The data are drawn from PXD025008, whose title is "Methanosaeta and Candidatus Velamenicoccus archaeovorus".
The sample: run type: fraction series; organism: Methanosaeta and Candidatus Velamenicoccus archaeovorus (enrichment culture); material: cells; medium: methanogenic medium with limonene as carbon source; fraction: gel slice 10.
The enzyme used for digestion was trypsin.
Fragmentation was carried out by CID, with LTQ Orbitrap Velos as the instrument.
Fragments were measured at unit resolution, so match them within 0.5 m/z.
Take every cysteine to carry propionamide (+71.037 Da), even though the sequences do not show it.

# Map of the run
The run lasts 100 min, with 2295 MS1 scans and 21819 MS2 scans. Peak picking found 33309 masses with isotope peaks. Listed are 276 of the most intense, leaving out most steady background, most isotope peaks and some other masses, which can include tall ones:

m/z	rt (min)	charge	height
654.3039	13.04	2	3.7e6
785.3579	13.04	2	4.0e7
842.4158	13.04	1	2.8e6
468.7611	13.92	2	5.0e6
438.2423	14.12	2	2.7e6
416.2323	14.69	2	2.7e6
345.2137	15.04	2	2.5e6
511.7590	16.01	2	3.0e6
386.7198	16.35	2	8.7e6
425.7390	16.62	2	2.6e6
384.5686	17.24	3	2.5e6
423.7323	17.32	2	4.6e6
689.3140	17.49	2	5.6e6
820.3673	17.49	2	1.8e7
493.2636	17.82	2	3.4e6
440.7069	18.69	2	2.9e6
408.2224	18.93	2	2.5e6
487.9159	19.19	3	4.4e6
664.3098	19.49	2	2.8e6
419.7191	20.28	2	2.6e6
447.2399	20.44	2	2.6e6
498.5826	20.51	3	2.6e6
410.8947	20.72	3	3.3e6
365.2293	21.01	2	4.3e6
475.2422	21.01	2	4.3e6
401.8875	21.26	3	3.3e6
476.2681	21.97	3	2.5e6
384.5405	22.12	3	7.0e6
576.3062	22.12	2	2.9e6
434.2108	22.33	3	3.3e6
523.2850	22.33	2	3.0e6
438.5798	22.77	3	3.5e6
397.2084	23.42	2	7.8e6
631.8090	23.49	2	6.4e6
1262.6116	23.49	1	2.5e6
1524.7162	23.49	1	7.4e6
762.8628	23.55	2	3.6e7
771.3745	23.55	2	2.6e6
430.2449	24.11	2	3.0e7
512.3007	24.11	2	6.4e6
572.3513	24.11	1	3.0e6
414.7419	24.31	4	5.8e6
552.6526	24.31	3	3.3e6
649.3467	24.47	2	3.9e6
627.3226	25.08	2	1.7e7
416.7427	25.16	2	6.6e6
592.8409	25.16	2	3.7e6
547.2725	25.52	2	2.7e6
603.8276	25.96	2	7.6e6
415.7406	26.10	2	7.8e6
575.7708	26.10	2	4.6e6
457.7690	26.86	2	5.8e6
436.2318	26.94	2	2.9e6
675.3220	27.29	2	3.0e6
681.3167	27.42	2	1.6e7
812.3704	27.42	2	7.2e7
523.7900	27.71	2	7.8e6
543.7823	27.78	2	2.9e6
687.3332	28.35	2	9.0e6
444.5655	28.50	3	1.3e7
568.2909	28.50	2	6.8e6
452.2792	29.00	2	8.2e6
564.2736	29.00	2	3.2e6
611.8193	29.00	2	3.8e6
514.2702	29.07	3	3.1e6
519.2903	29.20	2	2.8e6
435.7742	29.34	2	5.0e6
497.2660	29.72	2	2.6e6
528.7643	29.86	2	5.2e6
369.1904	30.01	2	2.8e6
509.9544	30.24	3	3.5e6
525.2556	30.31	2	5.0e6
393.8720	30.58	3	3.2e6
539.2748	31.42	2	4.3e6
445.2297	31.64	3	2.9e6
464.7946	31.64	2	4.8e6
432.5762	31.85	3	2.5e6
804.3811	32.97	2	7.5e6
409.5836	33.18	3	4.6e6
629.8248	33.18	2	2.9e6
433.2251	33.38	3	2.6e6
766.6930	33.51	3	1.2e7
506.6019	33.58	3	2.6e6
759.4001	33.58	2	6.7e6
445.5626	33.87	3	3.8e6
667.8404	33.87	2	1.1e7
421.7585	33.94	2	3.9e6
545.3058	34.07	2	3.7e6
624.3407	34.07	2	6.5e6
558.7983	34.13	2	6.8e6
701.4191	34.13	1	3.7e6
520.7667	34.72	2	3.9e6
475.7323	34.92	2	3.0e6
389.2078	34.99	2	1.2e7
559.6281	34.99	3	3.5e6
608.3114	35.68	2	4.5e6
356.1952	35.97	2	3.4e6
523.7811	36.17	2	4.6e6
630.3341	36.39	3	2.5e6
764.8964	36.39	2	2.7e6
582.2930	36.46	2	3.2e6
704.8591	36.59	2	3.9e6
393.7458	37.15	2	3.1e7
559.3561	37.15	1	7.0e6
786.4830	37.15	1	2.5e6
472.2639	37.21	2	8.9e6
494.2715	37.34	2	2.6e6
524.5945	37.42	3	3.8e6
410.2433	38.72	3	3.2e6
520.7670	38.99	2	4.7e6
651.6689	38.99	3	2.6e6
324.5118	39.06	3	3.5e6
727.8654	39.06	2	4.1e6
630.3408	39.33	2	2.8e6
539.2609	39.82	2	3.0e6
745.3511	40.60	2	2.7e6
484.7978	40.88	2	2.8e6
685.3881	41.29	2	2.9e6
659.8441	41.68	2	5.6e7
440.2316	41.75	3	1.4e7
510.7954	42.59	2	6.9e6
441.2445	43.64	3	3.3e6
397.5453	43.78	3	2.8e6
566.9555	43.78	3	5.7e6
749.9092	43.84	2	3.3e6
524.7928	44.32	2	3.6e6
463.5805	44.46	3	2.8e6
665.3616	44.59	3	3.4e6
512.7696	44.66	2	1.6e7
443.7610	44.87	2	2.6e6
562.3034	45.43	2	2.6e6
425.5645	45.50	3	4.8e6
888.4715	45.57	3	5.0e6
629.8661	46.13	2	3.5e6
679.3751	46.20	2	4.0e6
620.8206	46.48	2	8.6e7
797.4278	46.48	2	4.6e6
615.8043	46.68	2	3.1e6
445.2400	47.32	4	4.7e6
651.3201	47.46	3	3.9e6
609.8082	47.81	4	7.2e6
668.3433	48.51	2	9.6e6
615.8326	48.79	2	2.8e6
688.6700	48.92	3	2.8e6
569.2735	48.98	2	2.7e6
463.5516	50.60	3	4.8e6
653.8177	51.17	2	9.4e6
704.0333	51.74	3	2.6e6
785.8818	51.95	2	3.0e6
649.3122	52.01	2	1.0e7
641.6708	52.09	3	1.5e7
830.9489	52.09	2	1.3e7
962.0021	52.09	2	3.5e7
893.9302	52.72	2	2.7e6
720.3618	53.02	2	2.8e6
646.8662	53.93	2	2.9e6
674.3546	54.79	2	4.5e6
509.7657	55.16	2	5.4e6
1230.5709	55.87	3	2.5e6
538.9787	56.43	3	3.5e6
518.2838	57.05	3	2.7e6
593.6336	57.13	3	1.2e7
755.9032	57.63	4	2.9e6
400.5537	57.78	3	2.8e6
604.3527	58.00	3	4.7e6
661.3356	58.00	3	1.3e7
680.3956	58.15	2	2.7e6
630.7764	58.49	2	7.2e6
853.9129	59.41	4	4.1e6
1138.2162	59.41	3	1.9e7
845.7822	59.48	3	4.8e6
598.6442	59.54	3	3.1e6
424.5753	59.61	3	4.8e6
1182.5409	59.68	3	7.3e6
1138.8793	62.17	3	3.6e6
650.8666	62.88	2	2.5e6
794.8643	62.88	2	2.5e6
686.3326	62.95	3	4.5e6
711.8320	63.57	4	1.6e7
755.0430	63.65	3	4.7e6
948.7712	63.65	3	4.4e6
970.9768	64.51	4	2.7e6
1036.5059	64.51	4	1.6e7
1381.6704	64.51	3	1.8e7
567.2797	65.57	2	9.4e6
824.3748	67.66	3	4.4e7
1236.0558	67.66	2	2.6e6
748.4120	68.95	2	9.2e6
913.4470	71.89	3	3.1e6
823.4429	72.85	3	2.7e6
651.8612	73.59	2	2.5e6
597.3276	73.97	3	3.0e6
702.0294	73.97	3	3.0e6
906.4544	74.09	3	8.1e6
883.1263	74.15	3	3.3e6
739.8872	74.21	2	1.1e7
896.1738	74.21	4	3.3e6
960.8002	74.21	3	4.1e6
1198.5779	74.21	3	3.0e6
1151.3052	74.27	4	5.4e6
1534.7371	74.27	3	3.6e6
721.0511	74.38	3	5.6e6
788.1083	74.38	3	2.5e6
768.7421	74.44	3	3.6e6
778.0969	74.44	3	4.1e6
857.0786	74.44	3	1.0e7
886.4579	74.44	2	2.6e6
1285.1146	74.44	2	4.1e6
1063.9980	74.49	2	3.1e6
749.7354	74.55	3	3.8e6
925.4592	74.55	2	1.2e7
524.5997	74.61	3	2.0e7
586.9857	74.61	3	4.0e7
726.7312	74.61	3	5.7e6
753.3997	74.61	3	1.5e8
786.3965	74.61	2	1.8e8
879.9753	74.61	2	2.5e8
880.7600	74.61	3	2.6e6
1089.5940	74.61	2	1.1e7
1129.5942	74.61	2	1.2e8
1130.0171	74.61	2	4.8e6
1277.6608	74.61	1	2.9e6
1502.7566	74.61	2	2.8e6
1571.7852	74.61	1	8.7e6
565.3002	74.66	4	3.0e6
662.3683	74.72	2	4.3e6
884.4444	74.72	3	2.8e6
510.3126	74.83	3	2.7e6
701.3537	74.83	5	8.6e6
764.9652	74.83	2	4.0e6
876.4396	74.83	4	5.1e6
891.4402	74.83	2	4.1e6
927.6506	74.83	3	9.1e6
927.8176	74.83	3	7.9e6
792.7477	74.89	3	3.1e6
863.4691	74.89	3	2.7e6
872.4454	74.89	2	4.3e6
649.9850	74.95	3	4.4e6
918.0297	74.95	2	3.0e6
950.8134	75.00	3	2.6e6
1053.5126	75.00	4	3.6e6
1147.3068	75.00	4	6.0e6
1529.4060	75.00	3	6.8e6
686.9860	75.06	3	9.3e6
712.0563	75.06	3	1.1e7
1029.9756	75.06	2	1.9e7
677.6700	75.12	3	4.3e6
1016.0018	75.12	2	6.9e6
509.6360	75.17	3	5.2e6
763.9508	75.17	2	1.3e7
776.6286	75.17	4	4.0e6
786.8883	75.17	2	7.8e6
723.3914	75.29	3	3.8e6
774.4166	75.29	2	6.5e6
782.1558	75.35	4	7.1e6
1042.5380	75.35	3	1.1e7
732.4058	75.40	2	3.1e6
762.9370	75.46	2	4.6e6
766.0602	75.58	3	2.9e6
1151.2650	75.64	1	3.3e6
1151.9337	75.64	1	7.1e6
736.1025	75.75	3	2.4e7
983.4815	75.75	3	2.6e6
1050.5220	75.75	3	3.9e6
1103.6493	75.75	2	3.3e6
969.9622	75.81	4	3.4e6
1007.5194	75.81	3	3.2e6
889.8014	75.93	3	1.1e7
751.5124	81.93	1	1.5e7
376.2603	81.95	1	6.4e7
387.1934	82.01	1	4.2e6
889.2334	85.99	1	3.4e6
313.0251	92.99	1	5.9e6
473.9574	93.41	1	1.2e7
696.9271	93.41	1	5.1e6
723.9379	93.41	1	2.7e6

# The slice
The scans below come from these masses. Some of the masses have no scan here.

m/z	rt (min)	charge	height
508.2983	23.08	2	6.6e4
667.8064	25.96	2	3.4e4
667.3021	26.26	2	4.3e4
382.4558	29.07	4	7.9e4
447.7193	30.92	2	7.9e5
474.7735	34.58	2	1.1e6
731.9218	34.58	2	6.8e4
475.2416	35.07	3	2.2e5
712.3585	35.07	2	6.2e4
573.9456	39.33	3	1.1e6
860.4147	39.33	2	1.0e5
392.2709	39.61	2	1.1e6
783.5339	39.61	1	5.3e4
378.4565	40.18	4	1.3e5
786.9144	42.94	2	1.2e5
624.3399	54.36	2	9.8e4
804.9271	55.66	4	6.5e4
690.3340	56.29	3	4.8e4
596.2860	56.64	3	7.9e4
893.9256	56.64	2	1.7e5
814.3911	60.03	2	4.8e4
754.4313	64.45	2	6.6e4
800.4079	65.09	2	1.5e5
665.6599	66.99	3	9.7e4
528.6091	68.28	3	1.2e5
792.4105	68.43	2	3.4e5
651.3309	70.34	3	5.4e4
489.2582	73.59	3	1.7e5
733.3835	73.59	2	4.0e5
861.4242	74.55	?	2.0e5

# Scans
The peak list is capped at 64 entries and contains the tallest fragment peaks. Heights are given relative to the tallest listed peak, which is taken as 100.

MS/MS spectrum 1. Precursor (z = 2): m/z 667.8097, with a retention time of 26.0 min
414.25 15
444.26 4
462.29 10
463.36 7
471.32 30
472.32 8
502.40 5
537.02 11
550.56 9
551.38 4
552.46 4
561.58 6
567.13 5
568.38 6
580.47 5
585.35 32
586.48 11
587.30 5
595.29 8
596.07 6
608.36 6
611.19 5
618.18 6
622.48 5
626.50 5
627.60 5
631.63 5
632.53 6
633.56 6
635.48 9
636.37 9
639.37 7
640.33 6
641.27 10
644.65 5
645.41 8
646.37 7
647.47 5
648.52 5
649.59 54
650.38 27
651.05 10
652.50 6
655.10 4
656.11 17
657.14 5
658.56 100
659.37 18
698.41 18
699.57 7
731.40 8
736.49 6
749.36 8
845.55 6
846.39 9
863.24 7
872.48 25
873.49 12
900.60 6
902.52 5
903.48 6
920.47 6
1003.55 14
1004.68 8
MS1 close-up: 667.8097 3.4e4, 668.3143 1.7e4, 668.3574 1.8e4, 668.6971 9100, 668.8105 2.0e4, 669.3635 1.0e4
Candidates, best first:
1. GSGEMCLNGPAAR selected as M+1, high, 90%
Labelled peaks: 414.25 y(4)+, 444.26 b(5)-H2O+, 462.29 b(5)+, 471.32 y(5)+, 472.32 y(5)+ isotope, 585.35 y(6)+, 586.48 y(6)+ isotope, 618.18 b(6)-H2O+, 636.37 b(6)+, 658.56 p-H2O++, 698.41 y(7)+, 699.57 y(7)+ isotope, 731.40 b(7)-H2O+, 749.36 b(7)+, 846.39 b(8)-NH3+, 872.48 y(8)+, 873.49 y(8)+ isotope, 920.47 b(9)+, 1003.55 y(9)+, 1004.68 y(9)+ isotope

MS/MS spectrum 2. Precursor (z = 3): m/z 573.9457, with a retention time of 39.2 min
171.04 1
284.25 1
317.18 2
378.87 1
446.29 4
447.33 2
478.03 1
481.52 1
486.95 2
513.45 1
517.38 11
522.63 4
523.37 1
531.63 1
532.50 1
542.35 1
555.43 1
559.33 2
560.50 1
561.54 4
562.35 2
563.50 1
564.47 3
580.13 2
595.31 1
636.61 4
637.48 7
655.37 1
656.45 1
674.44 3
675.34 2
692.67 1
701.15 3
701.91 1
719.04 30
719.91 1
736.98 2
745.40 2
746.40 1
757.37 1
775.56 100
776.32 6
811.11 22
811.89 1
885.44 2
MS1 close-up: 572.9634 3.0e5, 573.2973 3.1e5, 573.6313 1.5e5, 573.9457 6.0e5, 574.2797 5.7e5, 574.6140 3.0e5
Candidates, best first:
1. VALYDYREDSPTYK, very high, 99%
Labelled peaks: 517.38 y(12)+++, 580.13 y(9)++, 637.48 y(10)++, 719.04 y(11)++, 775.56 y(12)++, 811.11 y(13)++

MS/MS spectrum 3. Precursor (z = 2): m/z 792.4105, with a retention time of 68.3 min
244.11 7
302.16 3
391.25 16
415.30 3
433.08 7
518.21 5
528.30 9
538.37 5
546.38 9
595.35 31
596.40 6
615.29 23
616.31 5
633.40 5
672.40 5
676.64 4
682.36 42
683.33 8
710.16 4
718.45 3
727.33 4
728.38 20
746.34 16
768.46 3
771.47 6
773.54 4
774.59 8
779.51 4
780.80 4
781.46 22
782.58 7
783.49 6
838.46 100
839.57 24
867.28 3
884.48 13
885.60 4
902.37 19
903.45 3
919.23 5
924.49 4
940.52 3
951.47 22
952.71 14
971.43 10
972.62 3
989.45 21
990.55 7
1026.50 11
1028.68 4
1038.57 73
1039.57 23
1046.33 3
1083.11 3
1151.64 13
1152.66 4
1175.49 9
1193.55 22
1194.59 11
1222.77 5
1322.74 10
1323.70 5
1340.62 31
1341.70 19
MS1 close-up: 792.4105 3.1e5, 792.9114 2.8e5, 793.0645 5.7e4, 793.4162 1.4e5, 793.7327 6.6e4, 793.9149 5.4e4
Candidates, best first:
1. MTEAISLGVSGFFPK, very high, 99%
Labelled peaks: 244.11 y(2)+, 391.25 y(3)+, 415.30 b(4)-H2O+, 433.08 b(4)+, 518.21 a(5)+, 528.30 b(5)-H2O+, 538.37 y(4)+, 546.38 b(5)+, 595.35 y(5)+, 596.40 y(5)+ isotope, 615.29 b(6)-H2O+, 633.40 b(6)+, 682.36 y(6)+, 683.33 y(6)+ isotope, 728.38 b(7)-H2O+, 746.34 b(7)+, 781.46 y(7)+, 782.58 y(7)+ isotope, 838.46 y(8)+, 839.57 y(8)+ isotope, 884.48 b(9)-H2O+, 885.60 b(9)-H2O+ isotope, 902.37 b(9)+, 903.45 b(9)+ isotope, 951.47 y(9)+, 971.43 b(10)-H2O+, 972.62 b(10)-H2O+ isotope, 989.45 b(10)+, 990.55 b(10)+ isotope, 1038.57 y(10)+, 1039.57 y(10)+ isotope, 1151.64 y(11)+, 1152.66 y(11)+ isotope, 1175.49 b(12)-H2O+, 1193.55 b(12)+, 1194.59 b(12)+ isotope, 1222.77 y(12)+, 1322.74 b(13)-H2O+, 1323.70 b(13)-H2O+ isotope, 1340.62 b(13)+, 1341.70 b(13)+ isotope

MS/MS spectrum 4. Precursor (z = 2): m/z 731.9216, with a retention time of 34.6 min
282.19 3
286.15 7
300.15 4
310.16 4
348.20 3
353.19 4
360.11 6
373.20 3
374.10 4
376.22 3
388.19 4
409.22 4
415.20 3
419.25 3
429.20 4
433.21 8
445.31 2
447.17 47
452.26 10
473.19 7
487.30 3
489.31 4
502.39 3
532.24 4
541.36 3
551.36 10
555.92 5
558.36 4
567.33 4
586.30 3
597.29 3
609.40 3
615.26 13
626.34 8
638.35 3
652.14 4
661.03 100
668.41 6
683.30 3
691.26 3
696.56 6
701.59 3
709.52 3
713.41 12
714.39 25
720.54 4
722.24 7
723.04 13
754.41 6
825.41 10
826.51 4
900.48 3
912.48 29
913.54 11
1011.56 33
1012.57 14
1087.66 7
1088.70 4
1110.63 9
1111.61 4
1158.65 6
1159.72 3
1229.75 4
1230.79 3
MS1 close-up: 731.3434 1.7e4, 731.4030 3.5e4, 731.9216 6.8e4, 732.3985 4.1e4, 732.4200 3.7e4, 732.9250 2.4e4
Candidates, best first:
1. AAPLVVSAQHLAASK, very high, 99%
Labelled peaks: 353.19 b(4)+, 376.22 y(4)+, 452.26 b(5)+, 489.31 y(5)+, 551.36 b(6)+, 555.92 y(11)++, 609.40 y(6)-NH3+, 615.26 b(13)++, 626.34 y(6)+, 638.35 b(7)+, 661.03 y(13)++, 709.52 b(8)+, 723.04 p-H2O++, 754.41 y(7)+, 825.41 y(8)+, 826.51 y(8)+ isotope, 912.48 y(9)+, 913.54 y(9)+ isotope, 1011.56 y(10)+, 1012.57 y(10)+ isotope, 1087.66 b(11)+, 1088.70 b(11)+ isotope, 1110.63 y(11)+, 1111.61 y(11)+ isotope, 1158.65 b(12)+, 1159.72 b(12)+ isotope, 1229.75 b(13)+, 1230.79 b(13)+ isotope

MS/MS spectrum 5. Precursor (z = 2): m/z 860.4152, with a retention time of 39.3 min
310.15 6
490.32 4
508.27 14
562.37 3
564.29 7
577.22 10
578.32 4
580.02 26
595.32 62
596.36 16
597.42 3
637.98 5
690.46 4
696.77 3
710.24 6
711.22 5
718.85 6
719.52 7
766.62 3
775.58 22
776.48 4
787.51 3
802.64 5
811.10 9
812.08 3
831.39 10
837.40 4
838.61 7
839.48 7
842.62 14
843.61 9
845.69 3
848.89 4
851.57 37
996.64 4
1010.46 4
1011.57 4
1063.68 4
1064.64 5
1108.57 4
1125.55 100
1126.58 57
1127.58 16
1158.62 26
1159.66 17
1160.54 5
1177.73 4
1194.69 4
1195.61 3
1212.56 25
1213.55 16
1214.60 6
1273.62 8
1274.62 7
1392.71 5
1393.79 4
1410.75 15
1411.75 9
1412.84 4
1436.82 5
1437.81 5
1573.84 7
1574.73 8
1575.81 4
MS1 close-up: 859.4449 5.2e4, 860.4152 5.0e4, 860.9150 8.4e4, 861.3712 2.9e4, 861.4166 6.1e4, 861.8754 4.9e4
The same neutral mass as scan 2, in a different charge state and at about the same time. The peaks in common include scan 2's y(9)++, y(11)++, y(12)++ and y(13)++.
Candidates, best first:
1. VALYDYREDSPTYK, very high, 99%
Labelled peaks: 310.15 y(2)+, 490.32 y(4)-H2O+, 508.27 y(4)+, 562.37 b(5)+, 580.02 y(9)++, 595.32 y(5)+, 596.36 y(5)+ isotope, 718.85 y(11)++, 775.58 y(12)++, 811.10 y(13)++, 839.48 y(7)+, 851.57 p-H2O++, 1010.46 b(8)+, 1108.57 b(9)-NH3+, 1125.55 b(9)+, 1126.58 b(9)+ isotope, 1158.62 y(9)+, 1159.66 y(9)+ isotope, 1194.69 b(10)-H2O+, 1212.56 b(10)+, 1213.55 b(10)+ isotope, 1273.62 y(10)+, 1274.62 y(10)+ isotope, 1392.71 b(12)-H2O+, 1410.75 b(12)+, 1411.75 b(12)+ isotope, 1436.82 y(11)+, 1573.84 b(13)+, 1574.73 b(13)+ isotope

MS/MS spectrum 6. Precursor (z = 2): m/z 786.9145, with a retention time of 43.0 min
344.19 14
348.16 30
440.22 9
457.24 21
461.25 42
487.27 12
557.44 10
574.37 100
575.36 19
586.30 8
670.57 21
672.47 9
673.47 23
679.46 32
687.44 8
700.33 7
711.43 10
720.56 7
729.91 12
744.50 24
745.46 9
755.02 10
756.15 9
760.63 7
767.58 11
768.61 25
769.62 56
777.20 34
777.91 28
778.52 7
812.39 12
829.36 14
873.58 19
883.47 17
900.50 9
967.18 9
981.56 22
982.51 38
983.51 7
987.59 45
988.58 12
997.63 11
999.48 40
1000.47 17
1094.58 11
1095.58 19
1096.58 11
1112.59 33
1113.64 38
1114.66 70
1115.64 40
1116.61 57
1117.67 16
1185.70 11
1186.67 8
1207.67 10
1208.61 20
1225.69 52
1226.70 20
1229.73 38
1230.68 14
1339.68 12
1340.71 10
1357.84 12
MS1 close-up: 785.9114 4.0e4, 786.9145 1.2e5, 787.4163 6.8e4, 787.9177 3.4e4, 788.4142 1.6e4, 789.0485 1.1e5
Candidates, best first:
1. NTQLENEAVLLNSK, very high, 99%
Labelled peaks: 344.19 b(3)+, 348.16 y(3)+, 440.22 b(4)-NH3+, 457.24 b(4)+, 461.25 y(4)+, 574.37 y(5)+, 575.36 y(5)+ isotope, 586.30 b(5)+, 673.47 y(6)+, 679.46 y(12)++, 700.33 b(6)+, 729.91 y(13)++, 744.50 y(7)+, 745.46 y(7)+ isotope, 777.91 p-H2O++, 812.39 b(7)-NH3+, 829.36 b(7)+, 873.58 y(8)+, 883.47 b(8)-NH3+, 900.50 b(8)+, 981.56 b(9)-H2O+, 982.51 b(9)-NH3+, 983.51 b(9)-NH3+ isotope, 987.59 y(9)+, 988.58 y(9)+ isotope, 999.48 b(9)+, 1000.47 b(9)+ isotope, 1094.58 b(10)-H2O+, 1095.58 b(10)-NH3+, 1096.58 b(10)-NH3+ isotope, 1112.59 b(10)+, 1116.61 y(10)+, 1117.67 y(10)+ isotope, 1207.67 b(11)-H2O+, 1208.61 b(11)-NH3+, 1225.69 b(11)+, 1226.70 b(11)+ isotope, 1229.73 y(11)+, 1230.68 y(11)+ isotope, 1339.68 b(12)+, 1357.84 y(12)+

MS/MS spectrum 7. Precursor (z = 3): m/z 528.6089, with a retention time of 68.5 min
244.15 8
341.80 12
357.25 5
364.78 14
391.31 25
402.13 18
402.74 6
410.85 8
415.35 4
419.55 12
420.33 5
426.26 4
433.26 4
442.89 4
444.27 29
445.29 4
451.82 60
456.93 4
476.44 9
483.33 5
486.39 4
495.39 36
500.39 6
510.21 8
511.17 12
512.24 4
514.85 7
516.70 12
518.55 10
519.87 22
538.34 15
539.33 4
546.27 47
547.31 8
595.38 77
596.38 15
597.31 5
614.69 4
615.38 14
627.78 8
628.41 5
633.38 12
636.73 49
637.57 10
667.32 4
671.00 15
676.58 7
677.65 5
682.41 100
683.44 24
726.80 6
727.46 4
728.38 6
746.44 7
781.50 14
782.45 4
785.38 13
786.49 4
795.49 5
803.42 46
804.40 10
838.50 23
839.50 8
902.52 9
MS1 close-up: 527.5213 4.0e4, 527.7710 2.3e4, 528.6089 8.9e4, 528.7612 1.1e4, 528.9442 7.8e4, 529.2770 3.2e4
Same neutral mass as scan 3, at another charge and at about the same time. Shared peaks include scan 3's b(9)+, y(2)+, y(3)+, y(4)+, y(5)+, y(6)+, y(7)+ and y(8)+.
Candidates, best first:
1. MTEAISLGVSGFFPK, very high, 99%
Labelled peaks: 244.15 y(2)+, 341.80 y(6)++, 364.78 b(7)-H2O++, 391.31 y(3)+, 402.13 b(8)++, 410.85 y(8)-H2O++, 433.26 b(4)+, 451.82 b(9)++, 476.44 y(9)++, 495.39 b(10)++, 514.85 b(11)-H2O++, 519.87 y(10)++, 538.34 y(4)+, 539.33 y(4)+ isotope, 546.27 b(5)+, 547.31 b(5)+ isotope, 595.38 y(5)+, 596.38 y(5)+ isotope, 615.38 b(6)-H2O+, 633.38 b(6)+, 671.00 b(13)++, 676.58 y(13)++, 682.41 y(6)+, 683.44 y(6)+ isotope, 728.38 b(7)-H2O+, 746.44 b(7)+, 781.50 y(7)+, 782.45 y(7)+ isotope, 803.42 b(8)+, 804.40 b(8)+ isotope, 838.50 y(8)+, 839.50 y(8)+ isotope, 902.52 b(9)+

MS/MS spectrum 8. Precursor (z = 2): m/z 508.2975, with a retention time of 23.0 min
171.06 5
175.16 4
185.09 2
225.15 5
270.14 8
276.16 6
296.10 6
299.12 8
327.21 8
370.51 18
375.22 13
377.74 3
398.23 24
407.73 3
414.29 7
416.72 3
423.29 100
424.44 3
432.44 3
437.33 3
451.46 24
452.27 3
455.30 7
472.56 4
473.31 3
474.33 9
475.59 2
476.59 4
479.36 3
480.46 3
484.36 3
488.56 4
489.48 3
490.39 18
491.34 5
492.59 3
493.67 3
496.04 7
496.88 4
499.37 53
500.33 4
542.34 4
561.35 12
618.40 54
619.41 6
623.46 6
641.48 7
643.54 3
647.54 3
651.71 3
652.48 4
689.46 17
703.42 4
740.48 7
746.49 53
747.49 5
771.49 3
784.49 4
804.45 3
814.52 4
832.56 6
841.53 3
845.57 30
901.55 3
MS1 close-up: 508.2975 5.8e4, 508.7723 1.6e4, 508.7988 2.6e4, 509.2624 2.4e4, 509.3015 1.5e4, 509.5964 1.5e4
Candidates, best first:
1. AVVGAGSVVTR, very high, 99%
Labelled peaks: 171.06 b(2)+, 175.16 y(1)+, 270.14 b(3)+, 276.16 y(2)+, 327.21 b(4)+, 375.22 y(3)+, 398.23 b(5)+, 423.29 y(9)++, 437.33 b(6)-H2O+, 455.30 b(6)+, 474.33 y(4)+, 499.37 p-H2O++, 542.34 b(7)+, 561.35 y(5)+, 618.40 y(6)+, 619.41 y(6)+ isotope, 623.46 b(8)-H2O+, 641.48 b(8)+, 689.46 y(7)+, 740.48 b(9)+, 746.49 y(8)+, 747.49 y(8)+ isotope, 841.53 b(10)+, 845.57 y(9)+

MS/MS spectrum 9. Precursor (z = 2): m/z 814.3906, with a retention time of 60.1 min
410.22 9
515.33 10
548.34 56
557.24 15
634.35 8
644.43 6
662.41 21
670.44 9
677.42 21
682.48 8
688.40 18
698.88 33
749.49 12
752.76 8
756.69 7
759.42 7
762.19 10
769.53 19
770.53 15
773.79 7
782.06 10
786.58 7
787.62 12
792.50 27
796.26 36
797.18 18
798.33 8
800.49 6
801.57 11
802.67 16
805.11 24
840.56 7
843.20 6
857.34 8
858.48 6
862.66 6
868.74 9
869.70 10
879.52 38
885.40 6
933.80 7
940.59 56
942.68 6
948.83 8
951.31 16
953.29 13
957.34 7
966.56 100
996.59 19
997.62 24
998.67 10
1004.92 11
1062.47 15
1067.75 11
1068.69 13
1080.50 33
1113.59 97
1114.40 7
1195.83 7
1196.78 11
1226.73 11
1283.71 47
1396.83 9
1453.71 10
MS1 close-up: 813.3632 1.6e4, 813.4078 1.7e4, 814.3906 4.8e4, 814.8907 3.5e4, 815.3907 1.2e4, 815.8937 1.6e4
Candidates, best first:
1. GCIGLFSSDEPLYR, very high, 99%
Labelled peaks: 515.33 b(5)+, 548.34 y(4)+, 557.24 y(9)++, 634.35 a(6)+, 644.43 b(6)-H2O+, 662.41 b(6)+, 677.42 y(5)+, 698.88 y(12)++, 749.49 b(7)+, 792.50 y(6)+, 879.52 y(7)+, 966.56 y(8)+, 1062.47 b(10)-H2O+, 1080.50 b(10)+, 1113.59 y(9)+, 1114.40 y(9)+ isotope, 1226.73 y(10)+, 1283.71 y(11)+, 1396.83 y(12)+, 1453.71 b(13)+

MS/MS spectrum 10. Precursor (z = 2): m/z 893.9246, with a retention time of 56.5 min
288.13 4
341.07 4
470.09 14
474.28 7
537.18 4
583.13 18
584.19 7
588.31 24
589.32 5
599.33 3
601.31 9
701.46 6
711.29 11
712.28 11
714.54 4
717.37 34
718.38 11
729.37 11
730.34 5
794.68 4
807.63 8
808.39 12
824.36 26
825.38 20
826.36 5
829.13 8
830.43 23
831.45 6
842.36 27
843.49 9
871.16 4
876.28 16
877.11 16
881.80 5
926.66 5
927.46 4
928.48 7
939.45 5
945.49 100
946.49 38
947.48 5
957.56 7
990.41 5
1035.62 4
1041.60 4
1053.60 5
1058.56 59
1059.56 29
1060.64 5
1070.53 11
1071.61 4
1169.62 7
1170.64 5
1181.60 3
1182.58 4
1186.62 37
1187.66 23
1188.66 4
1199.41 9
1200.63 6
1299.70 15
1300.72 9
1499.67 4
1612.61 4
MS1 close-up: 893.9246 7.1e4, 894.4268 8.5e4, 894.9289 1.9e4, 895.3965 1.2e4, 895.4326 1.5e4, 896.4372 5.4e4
Candidates, best first:
1. ENDELQIDLENGELR, very high, 99%
Labelled peaks: 288.13 y(2)+, 341.07 b(3)-H2O+, 470.09 b(4)-H2O+, 474.28 y(4)+, 583.13 b(5)-H2O+, 588.31 y(5)+, 589.32 y(5)+ isotope, 601.31 b(5)+, 701.46 a(6)+, 711.29 b(6)-H2O+, 712.28 b(6)-NH3+, 717.37 y(6)+, 718.38 y(6)+ isotope, 729.37 b(6)+, 730.34 b(6)+ isotope, 824.36 b(7)-H2O+, 830.43 y(7)+, 831.45 y(7)+ isotope, 842.36 b(7)+, 843.49 b(7)+ isotope, 928.48 y(8)-NH3+, 939.45 b(8)-H2O+, 945.49 y(8)+, 946.49 y(8)+ isotope, 957.56 b(8)+, 1041.60 y(9)-NH3+, 1053.60 b(9)-NH3+, 1058.56 y(9)+, 1059.56 y(9)+ isotope, 1070.53 b(9)+, 1071.61 b(9)+ isotope, 1169.62 y(10)-NH3+, 1170.64 y(10)-NH3+ isotope, 1181.60 b(10)-H2O+, 1182.58 b(10)-NH3+, 1186.62 y(10)+, 1187.66 y(10)+ isotope, 1199.41 b(10)+, 1299.70 y(11)+, 1300.72 y(11)+ isotope, 1499.67 b(13)+, 1612.61 b(14)+

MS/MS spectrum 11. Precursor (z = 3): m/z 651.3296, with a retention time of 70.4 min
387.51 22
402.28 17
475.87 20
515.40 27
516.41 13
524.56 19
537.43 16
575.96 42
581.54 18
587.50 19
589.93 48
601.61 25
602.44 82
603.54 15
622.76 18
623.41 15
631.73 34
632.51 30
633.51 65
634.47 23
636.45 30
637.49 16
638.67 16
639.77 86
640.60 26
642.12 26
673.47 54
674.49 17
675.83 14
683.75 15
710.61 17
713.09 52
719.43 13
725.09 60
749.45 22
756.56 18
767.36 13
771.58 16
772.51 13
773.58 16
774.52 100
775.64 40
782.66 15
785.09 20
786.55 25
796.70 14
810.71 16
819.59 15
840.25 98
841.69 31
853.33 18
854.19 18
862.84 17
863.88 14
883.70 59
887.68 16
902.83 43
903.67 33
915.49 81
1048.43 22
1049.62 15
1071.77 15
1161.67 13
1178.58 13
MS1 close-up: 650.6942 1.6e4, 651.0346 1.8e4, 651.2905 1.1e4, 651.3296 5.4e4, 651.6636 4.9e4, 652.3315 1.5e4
Candidates, best first:
1. WSDDLREYITASLSPAK, very high, 99%
Labelled peaks: 402.28 y(4)+, 515.40 y(5)+, 589.93 b(9)++, 602.44 y(6)+, 603.54 y(6)+ isotope, 673.47 y(7)+, 674.49 y(7)+ isotope, 675.83 b(11)++, 719.43 b(12)++, 725.09 y(13)++, 773.58 b(6)+ or y(14)-H2O++, 774.52 y(8)+, 775.64 y(8)+ isotope, 782.66 y(14)++, 819.59 b(14)++, 840.25 y(15)++, 883.70 y(16)++, 887.68 y(9)+, 1178.58 b(9)+

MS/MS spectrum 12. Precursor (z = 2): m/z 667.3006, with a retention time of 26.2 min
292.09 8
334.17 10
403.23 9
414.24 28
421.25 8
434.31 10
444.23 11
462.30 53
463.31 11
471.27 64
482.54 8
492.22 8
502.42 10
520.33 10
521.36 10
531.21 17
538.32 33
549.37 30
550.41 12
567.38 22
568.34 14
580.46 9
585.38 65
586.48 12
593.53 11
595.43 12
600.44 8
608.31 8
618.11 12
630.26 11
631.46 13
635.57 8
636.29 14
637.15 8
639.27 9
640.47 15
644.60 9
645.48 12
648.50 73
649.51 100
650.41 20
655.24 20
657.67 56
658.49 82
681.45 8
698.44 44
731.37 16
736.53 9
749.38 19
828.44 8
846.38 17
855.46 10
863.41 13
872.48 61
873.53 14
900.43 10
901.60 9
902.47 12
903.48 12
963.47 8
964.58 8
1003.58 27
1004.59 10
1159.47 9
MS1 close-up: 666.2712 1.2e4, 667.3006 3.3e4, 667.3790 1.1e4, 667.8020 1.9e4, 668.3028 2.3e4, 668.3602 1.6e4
Candidates, best first:
1. GSGEMCLNGPAAR, very high, 99%
Labelled peaks: 414.24 y(4)+, 434.31 a(5)+, 444.23 b(5)-H2O+, 462.30 b(5)+, 463.31 b(5)+ isotope, 471.27 y(5)+, 502.42 y(9)++, 585.38 y(6)+, 586.48 y(6)+ isotope, 595.43 y(11)++, 608.31 a(6)+, 636.29 b(6)+, 637.15 b(6)+ isotope, 658.49 p-H2O++, 681.45 y(7)-NH3+, 698.44 y(7)+, 731.37 b(7)-H2O+, 749.38 b(7)+, 846.38 b(8)-NH3+, 855.46 y(8)-NH3+, 863.41 b(8)+, 872.48 y(8)+, 873.53 y(8)+ isotope, 902.47 b(9)-H2O+, 1003.58 y(9)+, 1004.59 y(9)+ isotope, 1159.47 b(12)+

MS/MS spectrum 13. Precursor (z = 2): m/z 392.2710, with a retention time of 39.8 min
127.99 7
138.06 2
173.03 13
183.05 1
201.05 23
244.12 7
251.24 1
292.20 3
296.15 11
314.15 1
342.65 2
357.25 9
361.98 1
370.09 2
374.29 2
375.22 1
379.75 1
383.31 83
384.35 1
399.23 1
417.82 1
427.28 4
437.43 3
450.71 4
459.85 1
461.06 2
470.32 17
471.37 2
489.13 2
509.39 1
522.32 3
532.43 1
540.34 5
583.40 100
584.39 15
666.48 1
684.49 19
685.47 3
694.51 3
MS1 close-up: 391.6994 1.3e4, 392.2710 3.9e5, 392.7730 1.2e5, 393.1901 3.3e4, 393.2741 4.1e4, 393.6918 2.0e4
Candidates, best first:
1. VTLLLPK, high, 90%
2. LSLIIPK, very low, 5%
Another sequence also explains some of the peaks.
Labelled peaks (top candidate): 173.03 a(2)+, 201.05 b(2)+, 244.12 y(2)+, 292.20 y(5)++, 296.15 b(3)-H2O+, 357.25 y(3)+, 383.31 p-H2O++, 427.28 b(4)+, 470.32 y(4)+, 471.37 y(4)+ isotope, 522.32 b(5)-H2O+, 540.34 b(5)+, 583.40 y(5)+, 584.39 y(5)+ isotope, 684.49 y(6)+, 685.47 y(6)+ isotope

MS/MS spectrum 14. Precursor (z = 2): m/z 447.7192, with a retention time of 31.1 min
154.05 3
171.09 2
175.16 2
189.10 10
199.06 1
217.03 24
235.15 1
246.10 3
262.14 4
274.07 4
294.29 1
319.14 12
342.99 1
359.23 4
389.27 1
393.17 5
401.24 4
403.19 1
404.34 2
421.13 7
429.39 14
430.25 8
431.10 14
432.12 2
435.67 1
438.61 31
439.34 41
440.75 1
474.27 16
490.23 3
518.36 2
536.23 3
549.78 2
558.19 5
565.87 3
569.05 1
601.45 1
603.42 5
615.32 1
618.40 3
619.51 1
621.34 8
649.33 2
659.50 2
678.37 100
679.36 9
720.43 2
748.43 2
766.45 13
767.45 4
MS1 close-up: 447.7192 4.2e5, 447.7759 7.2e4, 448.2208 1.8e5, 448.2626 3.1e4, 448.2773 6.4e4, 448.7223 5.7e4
Candidates, best first:
1. SEGFDIAR, very high, 99%
Labelled peaks: 175.16 y(1)+, 189.10 a(2)+, 217.03 b(2)+, 274.07 b(3)+, 359.23 y(3)+, 393.17 a(4)+, 421.13 b(4)+, 438.61 p-H2O++, 474.27 y(4)+, 536.23 b(5)+, 603.42 y(5)-H2O+, 621.34 y(5)+, 678.37 y(6)+, 679.36 y(6)+ isotope

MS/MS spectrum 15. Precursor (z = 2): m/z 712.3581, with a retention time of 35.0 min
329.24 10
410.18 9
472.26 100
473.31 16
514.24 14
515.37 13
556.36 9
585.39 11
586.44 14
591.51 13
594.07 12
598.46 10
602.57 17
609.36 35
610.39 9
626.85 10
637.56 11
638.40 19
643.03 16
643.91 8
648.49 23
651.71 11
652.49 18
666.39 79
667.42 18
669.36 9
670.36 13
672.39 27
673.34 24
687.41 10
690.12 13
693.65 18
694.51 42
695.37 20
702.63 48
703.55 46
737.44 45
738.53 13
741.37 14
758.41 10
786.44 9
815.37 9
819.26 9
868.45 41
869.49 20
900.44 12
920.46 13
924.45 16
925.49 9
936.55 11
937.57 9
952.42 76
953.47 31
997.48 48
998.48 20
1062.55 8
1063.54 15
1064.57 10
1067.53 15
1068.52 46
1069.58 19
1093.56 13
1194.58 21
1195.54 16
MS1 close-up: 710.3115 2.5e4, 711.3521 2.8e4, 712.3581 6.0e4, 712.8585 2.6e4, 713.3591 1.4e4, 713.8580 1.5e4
Candidates, best first:
1. GANLAEMAGHPSLR, very high, 99%
Labelled peaks: 410.18 b(5)-NH3+, 472.26 y(4)+, 473.31 y(4)+ isotope, 556.36 b(6)+, 591.51 y(11)++, 609.36 y(5)+, 610.39 y(5)+ isotope, 666.39 y(6)+, 667.42 y(6)+ isotope, 669.36 b(7)-H2O+, 670.36 b(7)-NH3+, 687.41 b(7)+, 737.44 y(7)+, 738.53 y(7)+ isotope, 741.37 b(8)-NH3+, 758.41 b(8)+, 815.37 b(9)+, 868.45 y(8)+, 869.49 y(8)+ isotope, 924.45 a(10)+, 952.42 b(10)+, 953.47 b(10)+ isotope, 997.48 y(9)+, 998.48 y(9)+ isotope, 1068.52 y(10)+, 1069.58 y(10)+ isotope

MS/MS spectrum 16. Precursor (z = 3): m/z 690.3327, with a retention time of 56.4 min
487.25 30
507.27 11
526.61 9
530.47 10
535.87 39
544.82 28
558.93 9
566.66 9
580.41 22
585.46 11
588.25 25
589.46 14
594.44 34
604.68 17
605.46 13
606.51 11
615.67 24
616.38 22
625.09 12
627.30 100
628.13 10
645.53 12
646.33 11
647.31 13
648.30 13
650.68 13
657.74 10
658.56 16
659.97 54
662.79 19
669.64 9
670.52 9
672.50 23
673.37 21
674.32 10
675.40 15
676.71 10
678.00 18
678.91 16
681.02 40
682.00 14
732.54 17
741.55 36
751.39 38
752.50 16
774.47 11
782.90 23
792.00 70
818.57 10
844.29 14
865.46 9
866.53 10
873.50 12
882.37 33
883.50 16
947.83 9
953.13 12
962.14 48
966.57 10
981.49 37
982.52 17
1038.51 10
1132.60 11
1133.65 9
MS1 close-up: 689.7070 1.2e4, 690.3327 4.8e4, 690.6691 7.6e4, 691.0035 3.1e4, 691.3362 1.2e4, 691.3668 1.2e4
Candidates, best first:
1. DRSAWASQSVVMYTPGWK, high, 90%
Labelled peaks: 487.25 y(4)+, 535.87 b(10)-H2O++, 544.82 b(10)++, 588.25 y(5)+ or a(5)+, 594.44 b(11)++, 648.30 y(11)++, 659.97 b(12)++, 741.55 b(13)++, 751.39 y(6)+, 752.50 y(6)+ isotope, 792.00 b(14)++, 882.37 y(7)+, 883.50 y(7)+ isotope, 962.14 b(17)++, 981.49 y(8)+, 982.52 y(8)+ isotope

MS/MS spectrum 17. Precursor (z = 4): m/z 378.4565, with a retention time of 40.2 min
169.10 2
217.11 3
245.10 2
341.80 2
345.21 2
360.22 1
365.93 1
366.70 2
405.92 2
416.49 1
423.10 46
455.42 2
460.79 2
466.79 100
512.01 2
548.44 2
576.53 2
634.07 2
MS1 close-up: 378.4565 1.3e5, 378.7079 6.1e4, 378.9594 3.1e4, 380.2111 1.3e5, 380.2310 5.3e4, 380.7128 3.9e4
Candidates, best first:
1. IMDELVKEHALGR, very high, 99%
Labelled peaks: 217.11 a(2)+, 345.21 y(3)+, 423.10 y(11)+++, 455.42 y(8)++, 466.79 y(12)+++, 512.01 y(9)++, 548.44 b(9)++, 634.07 y(11)++

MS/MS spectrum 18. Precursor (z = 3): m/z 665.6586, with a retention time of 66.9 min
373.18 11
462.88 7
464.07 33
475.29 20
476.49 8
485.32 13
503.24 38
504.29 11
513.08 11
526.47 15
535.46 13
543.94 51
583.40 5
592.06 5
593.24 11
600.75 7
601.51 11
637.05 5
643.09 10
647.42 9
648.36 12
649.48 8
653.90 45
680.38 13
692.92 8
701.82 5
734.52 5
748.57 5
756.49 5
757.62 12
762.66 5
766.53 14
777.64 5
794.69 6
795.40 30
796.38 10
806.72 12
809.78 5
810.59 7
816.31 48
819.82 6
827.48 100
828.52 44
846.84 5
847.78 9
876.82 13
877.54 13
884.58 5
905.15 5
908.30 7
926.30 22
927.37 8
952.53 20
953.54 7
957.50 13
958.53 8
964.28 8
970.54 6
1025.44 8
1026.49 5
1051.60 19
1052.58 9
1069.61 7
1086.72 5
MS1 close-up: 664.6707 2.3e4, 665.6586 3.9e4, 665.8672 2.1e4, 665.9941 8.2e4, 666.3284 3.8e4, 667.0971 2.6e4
Candidates, best first:
1. ELDIRFPVVMDSEGTMR, very high, 99%
Labelled peaks: 464.07 y(4)+, 513.08 y(9)++, 526.47 b(9)-H2O++, 535.46 b(9)++, 593.24 y(5)+, 600.75 b(10)++, 680.38 y(6)+, 692.92 b(12)-H2O++, 701.82 b(12)++, 766.53 b(13)++, 795.40 y(7)+, 796.38 y(7)+ isotope, 876.82 y(15)++, 926.30 y(8)+, 927.37 y(8)+ isotope, 952.53 b(8)-H2O+, 953.54 b(8)-H2O+ isotope, 970.54 b(8)+, 1025.44 y(9)+, 1026.49 y(9)+ isotope, 1051.60 b(9)-H2O+, 1052.58 b(9)-H2O+ isotope, 1069.61 b(9)+

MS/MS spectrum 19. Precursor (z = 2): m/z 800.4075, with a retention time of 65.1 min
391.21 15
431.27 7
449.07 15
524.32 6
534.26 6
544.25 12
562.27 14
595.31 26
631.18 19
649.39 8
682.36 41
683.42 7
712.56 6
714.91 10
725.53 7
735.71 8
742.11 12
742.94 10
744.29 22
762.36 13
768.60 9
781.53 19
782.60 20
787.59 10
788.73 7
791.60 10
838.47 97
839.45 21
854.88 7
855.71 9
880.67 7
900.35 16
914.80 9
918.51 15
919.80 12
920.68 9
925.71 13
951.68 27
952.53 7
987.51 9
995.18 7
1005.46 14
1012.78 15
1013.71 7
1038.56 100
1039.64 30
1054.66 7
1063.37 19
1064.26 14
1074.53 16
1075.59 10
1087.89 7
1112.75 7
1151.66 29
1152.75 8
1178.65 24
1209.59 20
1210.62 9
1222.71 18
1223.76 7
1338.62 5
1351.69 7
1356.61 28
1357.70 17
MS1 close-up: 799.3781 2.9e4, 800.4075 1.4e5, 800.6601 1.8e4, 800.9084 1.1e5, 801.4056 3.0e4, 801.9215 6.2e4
Compared with scan 3, the neutral mass is about 15.99 Da heavier. The peaks in common include that scan's y(5)+, y(6)+, y(7)+, y(8)+, y(9)+, y(10)+, y(11)+ and y(12)+. Shifted by that mass: scan 3's b(4)+ to 449.07, b(5)+ to 562.27, b(6)+ to 649.39, b(7)+ to 762.36, b(9)+ to 918.51.
Candidates, best first:
1. M(+15.99)TEAISLGVSGFFPK, very high, 99%
Labelled peaks: 391.21 y(3)+, 431.27 b(4)-H2O+, 449.07 b(4)+, 534.26 a(5)+, 544.25 b(5)-H2O+, 562.27 b(5)+, 595.31 y(5)+, 631.18 b(6)-H2O+, 649.39 b(6)+, 682.36 y(6)+, 683.42 y(6)+ isotope, 744.29 b(7)-H2O+, 762.36 b(7)+, 781.53 y(7)+, 791.60 p-H2O++, 838.47 y(8)+, 839.45 y(8)+ isotope, 918.51 b(9)+, 951.68 y(9)+, 952.53 y(9)+ isotope, 987.51 b(10)-H2O+, 1005.46 b(10)+, 1038.56 y(10)+, 1039.64 y(10)+ isotope, 1151.66 y(11)+, 1152.75 y(11)+ isotope, 1209.59 b(12)+, 1210.62 b(12)+ isotope, 1222.71 y(12)+, 1223.76 y(12)+ isotope, 1338.62 b(13)-H2O+, 1351.69 y(13)+, 1356.61 b(13)+, 1357.70 b(13)+ isotope

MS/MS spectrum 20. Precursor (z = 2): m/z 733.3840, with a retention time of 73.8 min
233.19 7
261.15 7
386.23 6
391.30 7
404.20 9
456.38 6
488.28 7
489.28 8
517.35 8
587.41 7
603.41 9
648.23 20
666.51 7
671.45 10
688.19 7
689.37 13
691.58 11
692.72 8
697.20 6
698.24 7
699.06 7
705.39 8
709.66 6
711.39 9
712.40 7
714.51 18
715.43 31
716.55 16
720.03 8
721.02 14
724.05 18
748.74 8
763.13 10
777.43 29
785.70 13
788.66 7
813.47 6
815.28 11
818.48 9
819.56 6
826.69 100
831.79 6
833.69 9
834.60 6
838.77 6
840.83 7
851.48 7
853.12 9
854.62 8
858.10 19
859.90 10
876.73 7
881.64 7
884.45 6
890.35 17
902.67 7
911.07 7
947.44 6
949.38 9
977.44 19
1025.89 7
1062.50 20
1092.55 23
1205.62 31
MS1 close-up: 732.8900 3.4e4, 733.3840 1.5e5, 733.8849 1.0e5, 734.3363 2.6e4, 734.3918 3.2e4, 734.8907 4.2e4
Candidates, best first:
1. FLIDSIEMLEQK, very high, 99%
Labelled peaks: 233.19 a(2)+, 261.15 b(2)+, 386.23 y(3)-H2O+, 404.20 y(3)+, 489.28 b(4)+, 517.35 y(4)+, 603.41 y(10)++, 648.23 y(5)+, 671.45 b(6)-H2O+, 689.37 b(6)+, 777.43 y(6)+, 818.48 b(7)+, 819.56 b(7)+ isotope, 890.35 y(7)+, 949.38 b(8)+, 977.44 y(8)+, 1062.50 b(9)+, 1092.55 y(9)+, 1205.62 y(10)+

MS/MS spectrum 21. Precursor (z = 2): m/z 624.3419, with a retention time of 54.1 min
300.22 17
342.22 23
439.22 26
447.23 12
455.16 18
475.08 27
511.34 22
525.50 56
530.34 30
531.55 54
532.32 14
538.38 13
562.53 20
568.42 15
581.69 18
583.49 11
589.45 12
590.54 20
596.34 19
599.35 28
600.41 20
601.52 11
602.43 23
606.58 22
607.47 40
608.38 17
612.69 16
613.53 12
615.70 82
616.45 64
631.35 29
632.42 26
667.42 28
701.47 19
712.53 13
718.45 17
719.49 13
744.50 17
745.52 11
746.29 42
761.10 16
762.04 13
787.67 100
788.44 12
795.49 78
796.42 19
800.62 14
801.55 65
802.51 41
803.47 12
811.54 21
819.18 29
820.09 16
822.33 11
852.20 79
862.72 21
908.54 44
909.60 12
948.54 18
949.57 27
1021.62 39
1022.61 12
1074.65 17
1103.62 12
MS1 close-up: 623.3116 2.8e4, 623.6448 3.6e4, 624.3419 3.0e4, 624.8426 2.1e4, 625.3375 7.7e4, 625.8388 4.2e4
Candidates, best first:
1. GELFGLTNQLR, very high, 99%
Labelled peaks: 300.22 b(3)+, 447.23 b(4)+, 475.08 y(8)++, 530.34 y(4)+, 531.55 y(9)++, 599.35 b(6)-H2O+, 615.70 p-H2O++, 631.35 y(5)+, 718.45 b(7)+, 744.50 y(6)+, 801.55 y(7)+, 802.51 y(7)+ isotope, 948.54 y(8)+

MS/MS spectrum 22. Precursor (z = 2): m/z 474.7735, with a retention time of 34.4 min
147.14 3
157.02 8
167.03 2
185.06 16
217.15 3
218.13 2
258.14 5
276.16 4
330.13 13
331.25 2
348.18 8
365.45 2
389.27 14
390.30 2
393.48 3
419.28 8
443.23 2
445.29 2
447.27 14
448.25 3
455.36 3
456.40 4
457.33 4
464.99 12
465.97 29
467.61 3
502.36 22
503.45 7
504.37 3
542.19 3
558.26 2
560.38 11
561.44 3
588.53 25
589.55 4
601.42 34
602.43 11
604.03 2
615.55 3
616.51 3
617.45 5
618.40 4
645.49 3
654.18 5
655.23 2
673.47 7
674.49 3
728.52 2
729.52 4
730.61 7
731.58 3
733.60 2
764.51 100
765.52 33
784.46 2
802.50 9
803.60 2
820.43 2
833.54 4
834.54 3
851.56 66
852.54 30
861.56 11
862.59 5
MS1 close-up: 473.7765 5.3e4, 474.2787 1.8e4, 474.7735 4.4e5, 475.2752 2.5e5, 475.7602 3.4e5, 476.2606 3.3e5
Candidates, best first:
1. PSYVILEK, very high, 99%
Labelled peaks: 147.14 y(1)+, 157.02 a(2)+, 185.06 b(2)+, 258.14 y(2)-H2O+, 276.16 y(2)+, 330.13 b(3)-H2O+, 348.18 b(3)+, 389.27 y(3)+, 390.30 y(3)+ isotope, 419.28 a(4)+, 447.27 b(4)+, 448.25 b(4)+ isotope, 465.97 p-H2O++, 502.36 y(4)+, 503.45 y(4)+ isotope, 560.38 b(5)+, 561.44 b(5)+ isotope, 601.42 y(5)+, 602.43 y(5)+ isotope, 673.47 b(6)+, 674.49 b(6)+ isotope, 764.51 y(6)+, 765.52 y(6)+ isotope, 784.46 b(7)-H2O+, 802.50 b(7)+, 803.60 b(7)+ isotope, 833.54 y(7)-H2O+, 851.56 y(7)+, 852.54 y(7)+ isotope

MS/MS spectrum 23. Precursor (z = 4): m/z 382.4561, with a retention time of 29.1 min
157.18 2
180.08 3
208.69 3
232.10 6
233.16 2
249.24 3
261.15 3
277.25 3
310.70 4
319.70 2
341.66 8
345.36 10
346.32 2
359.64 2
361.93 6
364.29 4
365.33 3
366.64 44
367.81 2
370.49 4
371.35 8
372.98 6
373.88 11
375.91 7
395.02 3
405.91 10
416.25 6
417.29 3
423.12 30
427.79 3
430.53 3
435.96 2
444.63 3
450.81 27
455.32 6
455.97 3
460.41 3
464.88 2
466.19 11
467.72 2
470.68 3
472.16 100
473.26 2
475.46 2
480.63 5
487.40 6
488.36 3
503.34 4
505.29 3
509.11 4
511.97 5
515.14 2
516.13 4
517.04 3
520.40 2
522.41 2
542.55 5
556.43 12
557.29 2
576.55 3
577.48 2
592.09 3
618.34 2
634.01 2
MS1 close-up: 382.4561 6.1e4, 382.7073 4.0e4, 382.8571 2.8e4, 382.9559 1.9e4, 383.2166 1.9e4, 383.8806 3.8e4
Compared with scan 17, the neutral mass is about 16.00 Da heavier. Shared peaks include that scan's y(3)+. Moved by the same mass, divided by the ion's charge: scan 17's b(9)++ to 556.43, y(12)+++ to 472.16.
Candidates, best first:
1. IM(+15.99)DELVKEHALGR, very high, 99%
Labelled peaks: 232.10 y(2)+, 261.15 b(2)+, 345.36 y(3)+, 405.91 y(7)++, 416.25 y(4)+, 423.12 b(7)++ or y(11)+++, 472.16 y(12)+++, 505.29 b(4)+, 556.43 b(9)++, 618.34 b(5)+

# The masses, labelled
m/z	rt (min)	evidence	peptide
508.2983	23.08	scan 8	AVVGAGSVVTR
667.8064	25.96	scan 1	GSGEMCLNGPAAR selected as M+1
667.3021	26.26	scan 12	GSGEMCLNGPAAR
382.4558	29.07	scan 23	IM(+15.99)DELVKEHALGR
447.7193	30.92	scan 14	SEGFDIAR
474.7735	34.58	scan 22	PSYVILEK
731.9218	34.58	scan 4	AAPLVVSAQHLAASK
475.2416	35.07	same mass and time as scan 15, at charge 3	GANLAEMAGHPSLR
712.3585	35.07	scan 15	GANLAEMAGHPSLR
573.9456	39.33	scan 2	VALYDYREDSPTYK
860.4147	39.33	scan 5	VALYDYREDSPTYK
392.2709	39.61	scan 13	VTLLLPK
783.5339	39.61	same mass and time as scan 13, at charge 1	VTLLLPK
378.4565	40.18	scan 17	IMDELVKEHALGR
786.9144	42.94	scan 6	NTQLENEAVLLNSK
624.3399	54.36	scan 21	GELFGLTNQLR
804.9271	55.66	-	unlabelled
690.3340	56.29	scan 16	DRSAWASQSVVMYTPGWK
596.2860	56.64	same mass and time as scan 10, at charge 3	ENDELQIDLENGELR
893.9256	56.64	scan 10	ENDELQIDLENGELR
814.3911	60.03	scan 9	GCIGLFSSDEPLYR
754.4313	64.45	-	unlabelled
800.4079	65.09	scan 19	M(+15.99)TEAISLGVSGFFPK
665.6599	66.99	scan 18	ELDIRFPVVMDSEGTMR
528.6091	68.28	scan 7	MTEAISLGVSGFFPK
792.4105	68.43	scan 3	MTEAISLGVSGFFPK
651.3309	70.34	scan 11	WSDDLREYITASLSPAK
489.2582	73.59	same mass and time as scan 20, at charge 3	FLIDSIEMLEQK
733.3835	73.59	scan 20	FLIDSIEMLEQK
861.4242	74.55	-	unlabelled